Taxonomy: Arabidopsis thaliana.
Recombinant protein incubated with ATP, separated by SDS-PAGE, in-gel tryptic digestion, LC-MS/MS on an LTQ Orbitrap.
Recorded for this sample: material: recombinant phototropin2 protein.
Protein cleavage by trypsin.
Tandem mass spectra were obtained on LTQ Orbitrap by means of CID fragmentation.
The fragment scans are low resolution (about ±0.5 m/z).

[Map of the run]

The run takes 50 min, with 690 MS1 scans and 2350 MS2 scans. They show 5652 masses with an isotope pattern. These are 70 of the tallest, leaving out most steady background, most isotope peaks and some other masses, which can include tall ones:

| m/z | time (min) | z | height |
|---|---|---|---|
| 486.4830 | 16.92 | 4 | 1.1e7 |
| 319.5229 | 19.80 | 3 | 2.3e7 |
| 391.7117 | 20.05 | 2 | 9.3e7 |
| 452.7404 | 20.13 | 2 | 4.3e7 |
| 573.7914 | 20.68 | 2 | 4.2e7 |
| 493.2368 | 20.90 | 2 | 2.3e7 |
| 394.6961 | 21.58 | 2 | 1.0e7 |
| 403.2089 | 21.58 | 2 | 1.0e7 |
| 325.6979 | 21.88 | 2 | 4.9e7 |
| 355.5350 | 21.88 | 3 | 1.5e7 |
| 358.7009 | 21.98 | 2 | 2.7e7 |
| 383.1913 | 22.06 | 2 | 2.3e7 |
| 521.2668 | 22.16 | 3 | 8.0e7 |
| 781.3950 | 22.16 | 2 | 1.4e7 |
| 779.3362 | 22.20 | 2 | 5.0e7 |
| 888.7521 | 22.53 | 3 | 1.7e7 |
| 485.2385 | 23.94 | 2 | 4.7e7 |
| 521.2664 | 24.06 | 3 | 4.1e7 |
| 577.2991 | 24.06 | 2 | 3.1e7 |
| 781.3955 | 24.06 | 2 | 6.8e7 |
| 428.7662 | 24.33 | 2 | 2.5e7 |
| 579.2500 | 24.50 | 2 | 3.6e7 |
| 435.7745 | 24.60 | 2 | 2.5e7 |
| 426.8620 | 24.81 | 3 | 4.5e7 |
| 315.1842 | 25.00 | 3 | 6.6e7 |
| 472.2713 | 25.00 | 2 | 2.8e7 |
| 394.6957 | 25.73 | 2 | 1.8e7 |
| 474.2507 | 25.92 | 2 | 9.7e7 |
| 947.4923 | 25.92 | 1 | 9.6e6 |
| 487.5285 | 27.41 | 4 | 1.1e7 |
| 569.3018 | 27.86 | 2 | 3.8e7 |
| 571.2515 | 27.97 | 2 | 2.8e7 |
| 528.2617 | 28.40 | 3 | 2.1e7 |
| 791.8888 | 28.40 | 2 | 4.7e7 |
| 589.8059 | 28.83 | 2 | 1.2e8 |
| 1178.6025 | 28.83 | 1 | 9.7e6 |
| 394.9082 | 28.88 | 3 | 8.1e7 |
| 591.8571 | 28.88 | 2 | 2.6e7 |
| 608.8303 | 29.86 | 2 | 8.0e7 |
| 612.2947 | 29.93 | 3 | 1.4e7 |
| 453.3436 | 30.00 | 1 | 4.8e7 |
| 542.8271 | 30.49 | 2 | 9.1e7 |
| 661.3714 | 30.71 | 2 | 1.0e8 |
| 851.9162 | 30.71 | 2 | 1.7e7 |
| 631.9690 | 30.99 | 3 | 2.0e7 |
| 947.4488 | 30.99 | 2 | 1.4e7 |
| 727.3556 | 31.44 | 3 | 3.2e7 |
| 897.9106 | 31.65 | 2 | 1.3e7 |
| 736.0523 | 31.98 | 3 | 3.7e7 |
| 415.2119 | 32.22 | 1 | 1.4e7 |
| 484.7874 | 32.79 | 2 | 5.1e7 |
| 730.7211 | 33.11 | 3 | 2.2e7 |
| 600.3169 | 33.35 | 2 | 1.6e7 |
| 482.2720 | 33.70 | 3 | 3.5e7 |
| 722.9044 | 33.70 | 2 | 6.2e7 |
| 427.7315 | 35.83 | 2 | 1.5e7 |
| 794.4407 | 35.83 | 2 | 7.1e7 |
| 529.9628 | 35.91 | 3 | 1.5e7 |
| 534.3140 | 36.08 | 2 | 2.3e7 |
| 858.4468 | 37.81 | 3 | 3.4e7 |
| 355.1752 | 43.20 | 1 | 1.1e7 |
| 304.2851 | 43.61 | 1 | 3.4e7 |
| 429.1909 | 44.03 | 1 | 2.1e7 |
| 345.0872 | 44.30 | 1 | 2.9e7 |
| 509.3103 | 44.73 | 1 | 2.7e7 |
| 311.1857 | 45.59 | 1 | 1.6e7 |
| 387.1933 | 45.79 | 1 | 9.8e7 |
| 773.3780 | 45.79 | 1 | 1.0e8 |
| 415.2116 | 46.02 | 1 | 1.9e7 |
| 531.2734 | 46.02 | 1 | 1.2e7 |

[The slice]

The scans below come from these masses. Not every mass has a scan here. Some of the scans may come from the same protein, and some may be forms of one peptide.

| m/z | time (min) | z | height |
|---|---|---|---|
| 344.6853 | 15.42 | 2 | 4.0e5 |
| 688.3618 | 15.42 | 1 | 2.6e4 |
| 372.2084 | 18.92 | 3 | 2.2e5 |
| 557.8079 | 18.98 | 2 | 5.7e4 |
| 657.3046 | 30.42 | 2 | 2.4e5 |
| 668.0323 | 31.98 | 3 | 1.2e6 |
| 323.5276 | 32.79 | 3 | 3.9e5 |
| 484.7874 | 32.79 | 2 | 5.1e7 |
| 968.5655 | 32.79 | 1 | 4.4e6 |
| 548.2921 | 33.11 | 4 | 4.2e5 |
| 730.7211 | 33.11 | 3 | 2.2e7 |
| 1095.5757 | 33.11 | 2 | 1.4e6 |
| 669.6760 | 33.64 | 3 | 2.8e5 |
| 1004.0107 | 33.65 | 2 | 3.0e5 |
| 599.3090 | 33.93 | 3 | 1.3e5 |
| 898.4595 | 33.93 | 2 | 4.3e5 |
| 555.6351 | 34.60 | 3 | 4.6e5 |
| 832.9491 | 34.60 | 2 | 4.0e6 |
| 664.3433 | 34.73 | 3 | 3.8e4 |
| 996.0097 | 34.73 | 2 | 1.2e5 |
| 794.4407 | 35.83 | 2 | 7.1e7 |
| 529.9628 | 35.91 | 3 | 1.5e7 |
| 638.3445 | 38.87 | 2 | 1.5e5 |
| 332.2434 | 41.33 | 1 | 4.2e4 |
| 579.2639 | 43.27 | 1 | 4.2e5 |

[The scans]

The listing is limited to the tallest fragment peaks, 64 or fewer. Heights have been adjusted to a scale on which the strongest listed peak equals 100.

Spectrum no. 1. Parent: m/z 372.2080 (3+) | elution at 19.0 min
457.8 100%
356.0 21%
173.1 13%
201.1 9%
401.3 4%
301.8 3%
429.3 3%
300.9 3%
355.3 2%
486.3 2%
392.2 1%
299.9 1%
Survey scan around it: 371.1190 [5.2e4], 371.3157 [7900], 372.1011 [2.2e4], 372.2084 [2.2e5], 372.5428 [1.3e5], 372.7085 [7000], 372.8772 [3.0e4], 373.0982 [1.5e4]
Plausible peptides:
- SIIEKDPNAK	90%
Protein: Phototropin-2 (PHOT2, P93025)
Peaks accounted for: 429.3 -> y4; 401.3 -> y7^2; 457.8 -> y8^2; 201.1 -> b2; 173.1 -> a2

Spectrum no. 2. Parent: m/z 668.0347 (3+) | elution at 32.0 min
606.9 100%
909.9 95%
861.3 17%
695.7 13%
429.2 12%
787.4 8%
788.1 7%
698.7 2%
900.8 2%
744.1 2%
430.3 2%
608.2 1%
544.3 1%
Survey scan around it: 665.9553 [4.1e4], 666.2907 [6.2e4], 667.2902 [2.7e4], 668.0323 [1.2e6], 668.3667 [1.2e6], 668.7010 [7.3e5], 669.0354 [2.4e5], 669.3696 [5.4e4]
Plausible peptides:
- SPPPLDAPLSIIEKDPNAK	90%
Protein: Phototropin-2 (PHOT2, P93025)
Peaks accounted for: 429.2 -> y4; 544.3 -> y5; 698.7 -> y13^2; 861.3 -> y16^2; 909.9 -> y17^2; 606.9 -> y17^3; 787.4 -> b15^2; 430.3 -> y4+i

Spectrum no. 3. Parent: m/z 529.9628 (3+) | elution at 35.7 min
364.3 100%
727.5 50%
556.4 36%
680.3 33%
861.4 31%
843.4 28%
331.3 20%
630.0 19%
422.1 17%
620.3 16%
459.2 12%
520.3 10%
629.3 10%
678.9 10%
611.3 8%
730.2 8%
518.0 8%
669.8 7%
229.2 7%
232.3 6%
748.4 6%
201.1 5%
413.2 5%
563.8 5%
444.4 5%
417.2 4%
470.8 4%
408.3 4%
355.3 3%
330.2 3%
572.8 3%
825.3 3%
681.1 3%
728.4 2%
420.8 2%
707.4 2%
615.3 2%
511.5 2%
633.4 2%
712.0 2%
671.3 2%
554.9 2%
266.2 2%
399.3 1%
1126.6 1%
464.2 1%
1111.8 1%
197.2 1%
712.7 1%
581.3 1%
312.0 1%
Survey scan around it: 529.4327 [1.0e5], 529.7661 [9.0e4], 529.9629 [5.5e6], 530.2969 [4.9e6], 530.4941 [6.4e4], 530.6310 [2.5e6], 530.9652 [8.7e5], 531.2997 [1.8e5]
Plausible peptides:
- DLTFPSSIPVSLVGR	99%
Protein: Phototropin-2 (PHOT2, P93025)
Peaks accounted for: 232.3 -> y2; 331.3 -> y3; 444.4 -> y4; 727.5 -> y7; 364.3 -> y7^2; 420.8 -> y8^2; 556.4 -> y11^2; 630.0 -> y12^2; 680.3 -> y13^2; 229.2 -> b2; 330.2 -> b3; 748.4 -> b7; 861.4 -> b8; 572.8 -> b11^2; 629.3 -> b12^2; 678.9 -> b13^2; 707.4 -> b14^2; 355.3 -> y7-H2O^2; 459.2 -> b4-H2O; 843.4 -> b8-H2O; 422.1 -> b8-H2O^2; 470.8 -> b9-H2O^2; 520.3 -> b10-H2O^2; 563.8 -> b11-H2O^2; 620.3 -> b12-H2O^2; 201.1 -> a2; 633.4 -> a6; 728.4 -> y7+i

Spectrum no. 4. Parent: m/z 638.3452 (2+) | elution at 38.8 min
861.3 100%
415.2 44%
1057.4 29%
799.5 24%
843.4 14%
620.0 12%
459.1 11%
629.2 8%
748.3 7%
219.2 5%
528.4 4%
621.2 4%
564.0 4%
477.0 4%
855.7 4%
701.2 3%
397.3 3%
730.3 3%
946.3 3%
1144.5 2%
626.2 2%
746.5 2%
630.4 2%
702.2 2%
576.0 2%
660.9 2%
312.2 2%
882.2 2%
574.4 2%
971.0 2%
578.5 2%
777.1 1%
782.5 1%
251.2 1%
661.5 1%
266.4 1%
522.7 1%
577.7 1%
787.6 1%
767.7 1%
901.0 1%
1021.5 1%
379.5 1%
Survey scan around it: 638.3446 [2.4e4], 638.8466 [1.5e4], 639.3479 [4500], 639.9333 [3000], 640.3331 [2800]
Compared with scan 3, the neutral mass is about 312.19 Da lighter. Recurring here: that scan's b7 and b8. Shifted by that mass: that scan's y7 to 415.2 (y4 here).
Plausible peptides:
- DLTFPSSIPVSL	99%
Protein: Phototropin-2 (PHOT2, P93025)
Peaks accounted for: 219.2 -> y2; 415.2 -> y4; 528.4 -> y5; 799.5 -> y8; 946.3 -> y9; 477.0 -> b4; 748.3 -> b7; 861.3 -> b8; 1057.4 -> b10; 1144.5 -> b11; 397.3 -> y4-H2O; 459.1 -> b4-H2O; 730.3 -> b7-H2O; 843.4 -> b8-H2O; 629.2 -> precursor-H2O^2

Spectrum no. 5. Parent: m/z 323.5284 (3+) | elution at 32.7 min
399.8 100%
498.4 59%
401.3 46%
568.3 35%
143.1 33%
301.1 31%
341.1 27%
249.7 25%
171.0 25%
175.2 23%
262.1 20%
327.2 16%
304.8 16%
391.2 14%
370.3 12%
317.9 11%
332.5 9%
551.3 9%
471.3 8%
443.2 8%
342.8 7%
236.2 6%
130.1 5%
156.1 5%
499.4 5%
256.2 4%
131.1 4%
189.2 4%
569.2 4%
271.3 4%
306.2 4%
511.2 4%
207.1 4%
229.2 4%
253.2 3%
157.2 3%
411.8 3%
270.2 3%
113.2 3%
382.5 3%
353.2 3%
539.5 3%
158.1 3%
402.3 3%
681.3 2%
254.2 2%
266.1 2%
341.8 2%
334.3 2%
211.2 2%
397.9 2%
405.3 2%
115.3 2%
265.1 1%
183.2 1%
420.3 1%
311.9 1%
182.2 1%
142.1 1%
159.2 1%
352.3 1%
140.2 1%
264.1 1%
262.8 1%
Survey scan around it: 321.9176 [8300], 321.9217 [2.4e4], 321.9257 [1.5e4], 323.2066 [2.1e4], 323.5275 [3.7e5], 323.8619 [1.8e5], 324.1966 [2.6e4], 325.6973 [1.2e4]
Plausible peptides:
- GINWPLIR	99%
Protein: Phototropin-2 (PHOT2, P93025)
Peaks accounted for: 175.2 -> y1; 401.3 -> y3; 498.4 -> y4; 249.7 -> y4^2; 342.8 -> y5^2; 399.8 -> y6^2; 171.0 -> b2; 471.3 -> b4; 236.2 -> b4^2; 568.3 -> b5; 681.3 -> b6; 341.1 -> b6^2; 270.2 -> y2-H2O; 551.3 -> b5-NH3; 143.1 -> a2; 391.2 -> y6-NH3^2 or y6-H2O^2; 317.9 -> precursor-H2O^3; 402.3 -> y3+i; 499.4 -> y4+i; 569.2 -> b5+i

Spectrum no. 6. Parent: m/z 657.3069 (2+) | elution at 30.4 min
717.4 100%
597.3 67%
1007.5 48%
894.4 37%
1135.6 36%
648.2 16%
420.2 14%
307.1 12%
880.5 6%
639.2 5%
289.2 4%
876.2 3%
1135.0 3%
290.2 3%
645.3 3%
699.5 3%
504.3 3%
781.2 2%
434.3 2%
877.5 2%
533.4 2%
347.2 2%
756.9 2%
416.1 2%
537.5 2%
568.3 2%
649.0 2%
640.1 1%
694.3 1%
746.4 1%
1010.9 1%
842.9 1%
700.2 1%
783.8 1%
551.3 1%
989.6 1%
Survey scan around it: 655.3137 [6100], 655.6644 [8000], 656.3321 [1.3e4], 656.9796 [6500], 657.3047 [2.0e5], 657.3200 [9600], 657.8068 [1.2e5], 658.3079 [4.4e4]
Plausible peptides:
- SSGTSYPDVLKC[Carbamidomethyl]	30%
Protein: Serine protease 1 (PRSS1, P00760, Bos taurus), a common contaminant, if the peptide is right
Peaks accounted for: 307.1 -> y2; 894.4 -> y7; 1007.5 -> b10; 1135.6 -> b11; 289.2 -> y2-H2O; 877.5 -> y7-NH3; 420.2 -> b5 or y3; 648.2 -> precursor-H2O^2

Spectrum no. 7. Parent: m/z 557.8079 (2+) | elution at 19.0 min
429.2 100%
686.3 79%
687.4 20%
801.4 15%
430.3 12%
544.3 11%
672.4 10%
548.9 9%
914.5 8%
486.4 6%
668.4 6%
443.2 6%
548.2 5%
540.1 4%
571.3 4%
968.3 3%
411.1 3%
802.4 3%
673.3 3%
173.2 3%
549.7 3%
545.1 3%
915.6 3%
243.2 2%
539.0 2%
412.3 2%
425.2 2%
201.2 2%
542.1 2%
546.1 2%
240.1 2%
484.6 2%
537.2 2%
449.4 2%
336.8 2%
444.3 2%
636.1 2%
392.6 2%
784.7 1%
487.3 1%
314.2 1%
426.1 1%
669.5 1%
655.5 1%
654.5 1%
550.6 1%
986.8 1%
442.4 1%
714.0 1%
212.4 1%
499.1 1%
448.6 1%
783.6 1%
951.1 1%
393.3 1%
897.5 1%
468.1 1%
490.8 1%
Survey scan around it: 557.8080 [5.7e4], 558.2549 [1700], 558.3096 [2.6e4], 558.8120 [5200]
Plausible peptides:
- SIIEKDPNAK	99%
Protein: Phototropin-2 (PHOT2, P93025)
Peaks accounted for: 429.2 -> y4; 544.3 -> y5; 672.4 -> y6; 801.4 -> y7; 914.5 -> y8; 443.2 -> b4; 571.3 -> b5; 686.3 -> b6; 411.1 -> y4-H2O; 668.4 -> b6-H2O; 173.2 -> a2; 548.9 -> precursor-H2O^2; 430.3 -> y4+i; 444.3 -> b4+i; 545.1 -> y5+i; 669.5 -> b6-H2O+i; 673.3 -> y6+i; 687.4 -> b6+i; 802.4 -> y7+i; 915.6 -> y8+i

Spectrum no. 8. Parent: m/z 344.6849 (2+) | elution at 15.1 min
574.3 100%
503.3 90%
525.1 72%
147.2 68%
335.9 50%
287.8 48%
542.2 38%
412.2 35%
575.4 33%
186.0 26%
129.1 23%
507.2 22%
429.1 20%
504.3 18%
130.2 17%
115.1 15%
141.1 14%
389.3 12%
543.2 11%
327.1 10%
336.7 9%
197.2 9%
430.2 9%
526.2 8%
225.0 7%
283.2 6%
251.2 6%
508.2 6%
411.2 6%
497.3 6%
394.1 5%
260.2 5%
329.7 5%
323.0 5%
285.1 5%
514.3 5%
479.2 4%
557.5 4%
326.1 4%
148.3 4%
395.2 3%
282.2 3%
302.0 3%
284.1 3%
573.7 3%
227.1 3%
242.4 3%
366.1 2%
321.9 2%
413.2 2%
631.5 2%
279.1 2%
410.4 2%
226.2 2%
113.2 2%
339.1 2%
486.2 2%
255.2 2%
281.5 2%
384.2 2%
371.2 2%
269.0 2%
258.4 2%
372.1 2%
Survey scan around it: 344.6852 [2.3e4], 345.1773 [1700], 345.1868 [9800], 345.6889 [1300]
Plausible peptides:
- GGANEIK	99%
Protein: Phototropin-2 (PHOT2, P93025)
Peaks accounted for: 147.2 -> y1; 260.2 -> y2; 389.3 -> y3; 503.3 -> y4; 574.3 -> y5; 287.8 -> y5^2; 631.5 -> y6; 115.1 -> b2; 186.0 -> b3; 429.1 -> b5; 542.2 -> b6; 129.1 -> y1-H2O; 371.2 -> y3-H2O; 486.2 -> y4-NH3; 282.2 -> b4-H2O; 283.2 -> b4-NH3; 411.2 -> b5-H2O; 412.2 -> b5-NH3; 514.3 -> a6; 335.9 -> precursor-H2O^2; 413.2 -> b5-NH3+i; 504.3 -> y4+i; 543.2 -> b6+i; 575.4 -> y5+i

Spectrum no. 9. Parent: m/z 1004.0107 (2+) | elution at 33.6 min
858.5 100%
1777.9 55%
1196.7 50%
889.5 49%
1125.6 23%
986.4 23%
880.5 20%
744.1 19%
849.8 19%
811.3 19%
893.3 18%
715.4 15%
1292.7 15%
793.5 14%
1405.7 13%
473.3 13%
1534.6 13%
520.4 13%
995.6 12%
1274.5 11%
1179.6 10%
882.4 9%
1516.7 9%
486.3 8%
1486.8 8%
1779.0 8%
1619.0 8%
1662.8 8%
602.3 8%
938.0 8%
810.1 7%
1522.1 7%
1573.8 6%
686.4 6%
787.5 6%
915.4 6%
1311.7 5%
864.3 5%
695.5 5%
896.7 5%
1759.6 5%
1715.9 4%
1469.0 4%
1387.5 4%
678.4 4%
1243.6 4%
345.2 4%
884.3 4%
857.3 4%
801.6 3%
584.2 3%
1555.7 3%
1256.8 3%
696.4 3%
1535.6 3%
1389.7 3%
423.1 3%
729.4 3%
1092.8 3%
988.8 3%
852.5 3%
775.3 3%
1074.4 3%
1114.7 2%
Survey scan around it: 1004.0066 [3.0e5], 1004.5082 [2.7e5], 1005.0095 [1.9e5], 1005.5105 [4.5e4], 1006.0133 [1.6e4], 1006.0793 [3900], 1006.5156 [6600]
Plausible peptides:
- GM[Oxidation]SPPPLDAPLSIIEKDPN	99%
Protein: Phototropin-2 (PHOT2, P93025)
Peaks accounted for: 345.2 -> y3; 473.3 -> y4; 602.3 -> y5; 715.4 -> y6; 915.4 -> y8; 1125.6 -> y10; 1196.7 -> y11; 1311.7 -> y12; 1619.0 -> y15; 810.1 -> y15^2; 1715.9 -> y16; 858.5 -> y16^2; 486.3 -> b5; 811.3 -> b8; 882.4 -> b9; 1179.6 -> b12; 1292.7 -> b13; 1405.7 -> b14; 1662.8 -> b16; 1777.9 -> b17; 889.5 -> b17^2; 938.0 -> b18^2; 584.2 -> y5-H2O; 678.4 -> b7-H2O; 793.5 -> b8-H2O; 864.3 -> b9-H2O; 1516.7 -> b15-H2O; 880.5 -> b17-H2O^2; 1779.0 -> b17+i

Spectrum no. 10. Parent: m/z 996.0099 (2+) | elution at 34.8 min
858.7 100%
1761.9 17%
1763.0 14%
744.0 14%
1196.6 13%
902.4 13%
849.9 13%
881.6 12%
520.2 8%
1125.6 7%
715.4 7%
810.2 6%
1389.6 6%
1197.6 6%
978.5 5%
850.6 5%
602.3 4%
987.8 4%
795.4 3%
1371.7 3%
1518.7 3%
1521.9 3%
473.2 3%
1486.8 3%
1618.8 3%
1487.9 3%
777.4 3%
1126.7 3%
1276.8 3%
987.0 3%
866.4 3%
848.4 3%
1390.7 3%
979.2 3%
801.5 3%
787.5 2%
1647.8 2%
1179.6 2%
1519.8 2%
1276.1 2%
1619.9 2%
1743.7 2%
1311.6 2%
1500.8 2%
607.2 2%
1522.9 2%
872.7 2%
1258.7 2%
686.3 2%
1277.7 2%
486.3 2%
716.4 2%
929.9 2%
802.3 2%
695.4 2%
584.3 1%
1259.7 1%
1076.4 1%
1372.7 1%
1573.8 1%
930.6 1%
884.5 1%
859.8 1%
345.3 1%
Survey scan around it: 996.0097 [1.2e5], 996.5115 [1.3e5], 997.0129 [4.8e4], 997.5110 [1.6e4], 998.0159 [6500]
Against scan 9, the neutral mass is about 16.00 Da lighter. The peaks in common include scan 9's y4, y5, y6, y10, y11, y15^2 and y16^2. Moved by the same mass: that scan's b8 to 795.4, b9 to 866.4, b13 to 1276.8, b14 to 1389.6, b17 to 1761.9.
Plausible peptides:
- GMSPPPLDAPLSIIEKDPN	99%
Protein: Phototropin-2 (PHOT2, P93025)
Peaks accounted for: 473.2 -> y4; 602.3 -> y5; 715.4 -> y6; 1125.6 -> y10; 1196.6 -> y11; 1521.9 -> y14; 810.2 -> y15^2; 858.7 -> y16^2; 902.4 -> y17^2; 795.4 -> b8; 866.4 -> b9; 1276.8 -> b13; 1389.6 -> b14; 1518.7 -> b15; 1761.9 -> b17; 881.6 -> b17^2; 1179.6 -> y11-NH3; 777.4 -> b8-H2O; 848.4 -> b9-H2O; 1371.7 -> b14-H2O; 849.9 -> y16-H2O^2 or y16-NH3^2; 987.0 -> precursor-H2O^2; 716.4 -> y6+i; 1126.7 -> y10+i; 1197.6 -> y11+i; 1277.7 -> b13+i; 1372.7 -> b14-H2O+i; 1390.7 -> b14+i; 1519.8 -> b15+i; 1522.9 -> y14+i; 1763.0 -> b17+i

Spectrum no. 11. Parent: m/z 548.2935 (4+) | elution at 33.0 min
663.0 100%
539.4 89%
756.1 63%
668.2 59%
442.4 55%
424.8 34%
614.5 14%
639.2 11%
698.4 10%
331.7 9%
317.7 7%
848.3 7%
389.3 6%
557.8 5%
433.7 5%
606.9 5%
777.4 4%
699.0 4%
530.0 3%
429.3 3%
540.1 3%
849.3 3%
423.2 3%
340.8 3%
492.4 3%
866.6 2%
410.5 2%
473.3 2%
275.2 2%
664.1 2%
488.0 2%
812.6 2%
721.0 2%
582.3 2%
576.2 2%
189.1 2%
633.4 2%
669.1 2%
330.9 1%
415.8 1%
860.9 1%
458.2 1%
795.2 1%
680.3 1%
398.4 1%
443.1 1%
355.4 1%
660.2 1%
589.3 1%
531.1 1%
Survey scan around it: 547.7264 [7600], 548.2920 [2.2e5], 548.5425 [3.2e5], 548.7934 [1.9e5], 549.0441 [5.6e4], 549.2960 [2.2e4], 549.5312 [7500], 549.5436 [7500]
Against scan 2, this peptide measures about 188.06 Da heavier. The peaks in common include that scan's y4, y13^2 and y17^3.
Plausible peptides:
- GMSPPPLDAPLSIIEKDPNAK	99%
Protein: Phototropin-2 (PHOT2, P93025)
Peaks accounted for: 429.3 -> y4; 557.8 -> y10^2; 614.5 -> y11^2; 663.0 -> y12^2; 442.4 -> y12^3; 698.4 -> y13^2; 756.1 -> y14^2; 606.9 -> y17^3; 668.2 -> y19^3; 866.6 -> b9; 777.4 -> b8-H2O; 848.3 -> b9-H2O; 473.3 -> b10-H2O^2; 530.0 -> b11-H2O^2; 639.2 -> b13^2 or y18^3; 849.3 -> b9-H2O+i

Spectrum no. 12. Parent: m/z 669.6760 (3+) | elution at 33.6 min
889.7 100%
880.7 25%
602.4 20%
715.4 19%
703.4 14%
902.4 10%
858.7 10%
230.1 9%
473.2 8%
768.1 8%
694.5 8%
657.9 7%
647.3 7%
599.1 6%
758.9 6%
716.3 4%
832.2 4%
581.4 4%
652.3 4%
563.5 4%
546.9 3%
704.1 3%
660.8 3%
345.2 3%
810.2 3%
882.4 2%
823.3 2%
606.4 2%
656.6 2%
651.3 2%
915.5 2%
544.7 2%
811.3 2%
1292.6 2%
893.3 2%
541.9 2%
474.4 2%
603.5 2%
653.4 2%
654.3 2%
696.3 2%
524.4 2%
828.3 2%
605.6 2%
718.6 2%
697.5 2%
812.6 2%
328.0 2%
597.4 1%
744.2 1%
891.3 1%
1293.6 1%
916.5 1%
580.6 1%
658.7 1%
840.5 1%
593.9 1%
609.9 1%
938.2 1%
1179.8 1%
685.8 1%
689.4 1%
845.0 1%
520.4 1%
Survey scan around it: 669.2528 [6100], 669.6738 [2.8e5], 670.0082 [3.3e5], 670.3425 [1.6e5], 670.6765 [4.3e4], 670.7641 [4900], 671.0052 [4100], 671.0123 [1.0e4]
Same neutral mass as scan 9, in a different charge state and at about the same time. Shared peaks include that scan's b17^2, y3, y4, y5, y6, y8, y15^2 and y16^2.
Plausible peptides:
- GM[Oxidation]SPPPLDAPLSIIEKDPN	95%
Protein: Phototropin-2 (PHOT2, P93025)
Peaks accounted for: 230.1 -> y2; 345.2 -> y3; 473.2 -> y4; 602.4 -> y5; 715.4 -> y6; 915.5 -> y8; 563.5 -> y10^2; 599.1 -> y11^2; 656.6 -> y12^2; 810.2 -> y15^2; 858.7 -> y16^2; 902.4 -> y17^2; 882.4 -> b9; 546.9 -> b11^2; 1292.6 -> b13; 703.4 -> b14^2; 768.1 -> b15^2; 832.2 -> b16^2; 889.7 -> b17^2; 581.4 -> b12-H2O^2; 694.5 -> b14-H2O^2; 758.9 -> b15-H2O^2; 880.7 -> b17-H2O^2; 474.4 -> y4+i; 603.5 -> y5+i; 716.3 -> y6+i; 916.5 -> y8+i; 1293.6 -> b13+i

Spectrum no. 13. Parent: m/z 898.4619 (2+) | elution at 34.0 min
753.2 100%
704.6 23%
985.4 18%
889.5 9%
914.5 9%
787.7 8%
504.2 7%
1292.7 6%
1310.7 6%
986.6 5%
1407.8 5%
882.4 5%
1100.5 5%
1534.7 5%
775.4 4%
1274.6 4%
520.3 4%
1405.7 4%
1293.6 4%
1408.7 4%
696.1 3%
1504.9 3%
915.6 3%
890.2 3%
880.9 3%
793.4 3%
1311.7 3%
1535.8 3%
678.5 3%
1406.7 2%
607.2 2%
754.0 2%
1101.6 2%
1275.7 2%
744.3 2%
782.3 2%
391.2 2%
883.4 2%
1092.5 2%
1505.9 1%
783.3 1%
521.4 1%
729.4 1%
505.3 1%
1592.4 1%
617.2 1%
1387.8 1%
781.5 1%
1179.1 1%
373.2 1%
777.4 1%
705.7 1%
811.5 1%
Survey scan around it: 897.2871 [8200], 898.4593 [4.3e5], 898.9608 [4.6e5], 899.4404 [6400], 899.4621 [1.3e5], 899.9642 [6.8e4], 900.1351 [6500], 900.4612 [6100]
Compared with scan 12, this peptide measures about 211.10 Da lighter. The peaks in common include that scan's b9. Moved by the same mass, divided by the ion's charge: scan 12's y5 to 391.2 (y3 here), y6 to 504.2 (y4 here), y15^2 to 704.6 (y13^2 here), y16^2 to 753.2 (y14^2 here).
Plausible peptides:
- GM[Oxidation]SPPPLDAPLSIIEKD	99%
Protein: Phototropin-2 (PHOT2, P93025)
Peaks accounted for: 391.2 -> y3; 504.2 -> y4; 914.5 -> y8; 985.4 -> y9; 1100.5 -> y10; 607.2 -> y11^2; 1310.7 -> y12; 1407.8 -> y13; 704.6 -> y13^2; 1504.9 -> y14; 753.2 -> y14^2; 882.4 -> b9; 1092.5 -> b11; 1405.7 -> b14; 1534.7 -> b15; 793.4 -> b8-H2O; 1274.6 -> b13-H2O; 889.5 -> precursor-H2O^2; 505.3 -> y4+i; 883.4 -> b9+i; 915.6 -> y8+i; 986.6 -> y9+i; 1101.6 -> y10+i; 1311.7 -> y12+i; 1406.7 -> b14+i; 1408.7 -> y13+i; 1505.9 -> y14+i; 1535.8 -> b15+i

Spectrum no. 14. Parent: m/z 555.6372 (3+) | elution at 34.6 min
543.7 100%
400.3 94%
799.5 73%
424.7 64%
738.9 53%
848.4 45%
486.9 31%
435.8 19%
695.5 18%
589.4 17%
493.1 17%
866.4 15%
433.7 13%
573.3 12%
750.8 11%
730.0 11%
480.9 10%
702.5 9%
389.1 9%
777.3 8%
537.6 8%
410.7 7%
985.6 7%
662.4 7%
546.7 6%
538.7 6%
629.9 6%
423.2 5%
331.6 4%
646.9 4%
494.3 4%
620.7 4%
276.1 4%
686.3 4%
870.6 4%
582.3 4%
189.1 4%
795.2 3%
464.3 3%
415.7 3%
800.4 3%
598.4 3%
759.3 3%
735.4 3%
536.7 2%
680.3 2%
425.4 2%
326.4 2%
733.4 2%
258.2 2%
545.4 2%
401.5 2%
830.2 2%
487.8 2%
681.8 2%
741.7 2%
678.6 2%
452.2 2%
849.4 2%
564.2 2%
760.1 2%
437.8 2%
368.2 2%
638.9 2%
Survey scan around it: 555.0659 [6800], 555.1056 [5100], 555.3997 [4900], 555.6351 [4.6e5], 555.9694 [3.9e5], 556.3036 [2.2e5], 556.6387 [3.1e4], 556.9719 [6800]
Against scan 10, the neutral mass is about 326.12 Da lighter. Recurring here: that scan's b9. Shifted by that mass, divided by the ion's charge: that scan's y6 to 389.1 (y3 here), y10 to 799.5 (y7 here), y11 to 870.6 (y8 here), y15^2 to 646.9 (y12^2 here), y17^2 to 738.9 (y14^2 here).
Plausible peptides:
- GMSPPPLDAPLSIIEK	99%
Protein: Phototropin-2 (PHOT2, P93025)
Peaks accounted for: 389.1 -> y3; 589.4 -> y5; 702.5 -> y6; 799.5 -> y7; 400.3 -> y7^2; 870.6 -> y8; 435.8 -> y8^2; 985.6 -> y9; 493.1 -> y9^2; 598.4 -> y11^2; 646.9 -> y12^2; 738.9 -> y14^2; 189.1 -> b2; 680.3 -> b7; 866.4 -> b9; 433.7 -> b9^2; 582.3 -> b12^2; 730.0 -> y14-H2O^2; 777.3 -> b8-H2O; 848.4 -> b9-H2O; 424.7 -> b9-H2O^2; 573.3 -> b12-H2O^2; 629.9 -> b13-H2O^2; 750.8 -> b15-H2O^2; 695.5 -> y13^2 or b14^2; 800.4 -> y7+i; 849.4 -> b9-H2O+i

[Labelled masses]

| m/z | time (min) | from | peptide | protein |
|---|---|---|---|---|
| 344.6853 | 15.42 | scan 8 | GGANEIK | PHOT2 |
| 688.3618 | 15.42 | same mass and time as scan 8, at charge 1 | GGANEIK | PHOT2 |
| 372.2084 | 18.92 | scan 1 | SIIEKDPNAK | PHOT2 |
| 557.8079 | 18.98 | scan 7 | SIIEKDPNAK | PHOT2 |
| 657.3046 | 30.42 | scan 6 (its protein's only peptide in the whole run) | SSGTSYPDVLKC[Carbamidomethyl] (only a guess) | PRSS1 of Bos taurus, a contaminant, if the peptide is right (rests on one peptide) |
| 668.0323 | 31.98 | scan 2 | SPPPLDAPLSIIEKDPNAK | PHOT2 |
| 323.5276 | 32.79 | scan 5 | GINWPLIR | PHOT2 |
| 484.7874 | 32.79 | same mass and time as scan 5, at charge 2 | GINWPLIR | PHOT2 |
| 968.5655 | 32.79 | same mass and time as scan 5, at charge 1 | GINWPLIR | PHOT2 |
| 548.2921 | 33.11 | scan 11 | GMSPPPLDAPLSIIEKDPNAK | PHOT2 |
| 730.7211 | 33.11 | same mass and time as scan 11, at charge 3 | GMSPPPLDAPLSIIEKDPNAK | PHOT2 |
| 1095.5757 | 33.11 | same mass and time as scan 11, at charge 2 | GMSPPPLDAPLSIIEKDPNAK | PHOT2 |
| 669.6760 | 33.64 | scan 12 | GM[Oxidation]SPPPLDAPLSIIEKDPN | PHOT2 |
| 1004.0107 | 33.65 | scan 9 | GM[Oxidation]SPPPLDAPLSIIEKDPN | PHOT2 |
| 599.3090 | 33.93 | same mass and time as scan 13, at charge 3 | GM[Oxidation]SPPPLDAPLSIIEKD | PHOT2 |
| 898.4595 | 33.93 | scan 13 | GM[Oxidation]SPPPLDAPLSIIEKD | PHOT2 |
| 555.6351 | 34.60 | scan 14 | GMSPPPLDAPLSIIEK | PHOT2 |
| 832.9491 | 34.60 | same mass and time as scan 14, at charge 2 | GMSPPPLDAPLSIIEK | PHOT2 |
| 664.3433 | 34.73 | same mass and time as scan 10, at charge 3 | GMSPPPLDAPLSIIEKDPN | PHOT2 |
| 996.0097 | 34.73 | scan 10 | GMSPPPLDAPLSIIEKDPN | PHOT2 |
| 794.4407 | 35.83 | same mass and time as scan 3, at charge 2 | DLTFPSSIPVSLVGR | PHOT2 |
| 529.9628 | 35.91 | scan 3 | DLTFPSSIPVSLVGR | PHOT2 |
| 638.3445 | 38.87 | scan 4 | DLTFPSSIPVSL | PHOT2 |
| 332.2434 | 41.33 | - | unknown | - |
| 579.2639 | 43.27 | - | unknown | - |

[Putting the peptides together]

- Scans 1, 2, 3, 4, 5, 7, 8, 9, 10, 11, 12, 13 and 14: 10 peptides of Phototropin-2 (PHOT2, P93025). These scans cover residues 820-834, 853-859 and 866-894 of its 915 residues.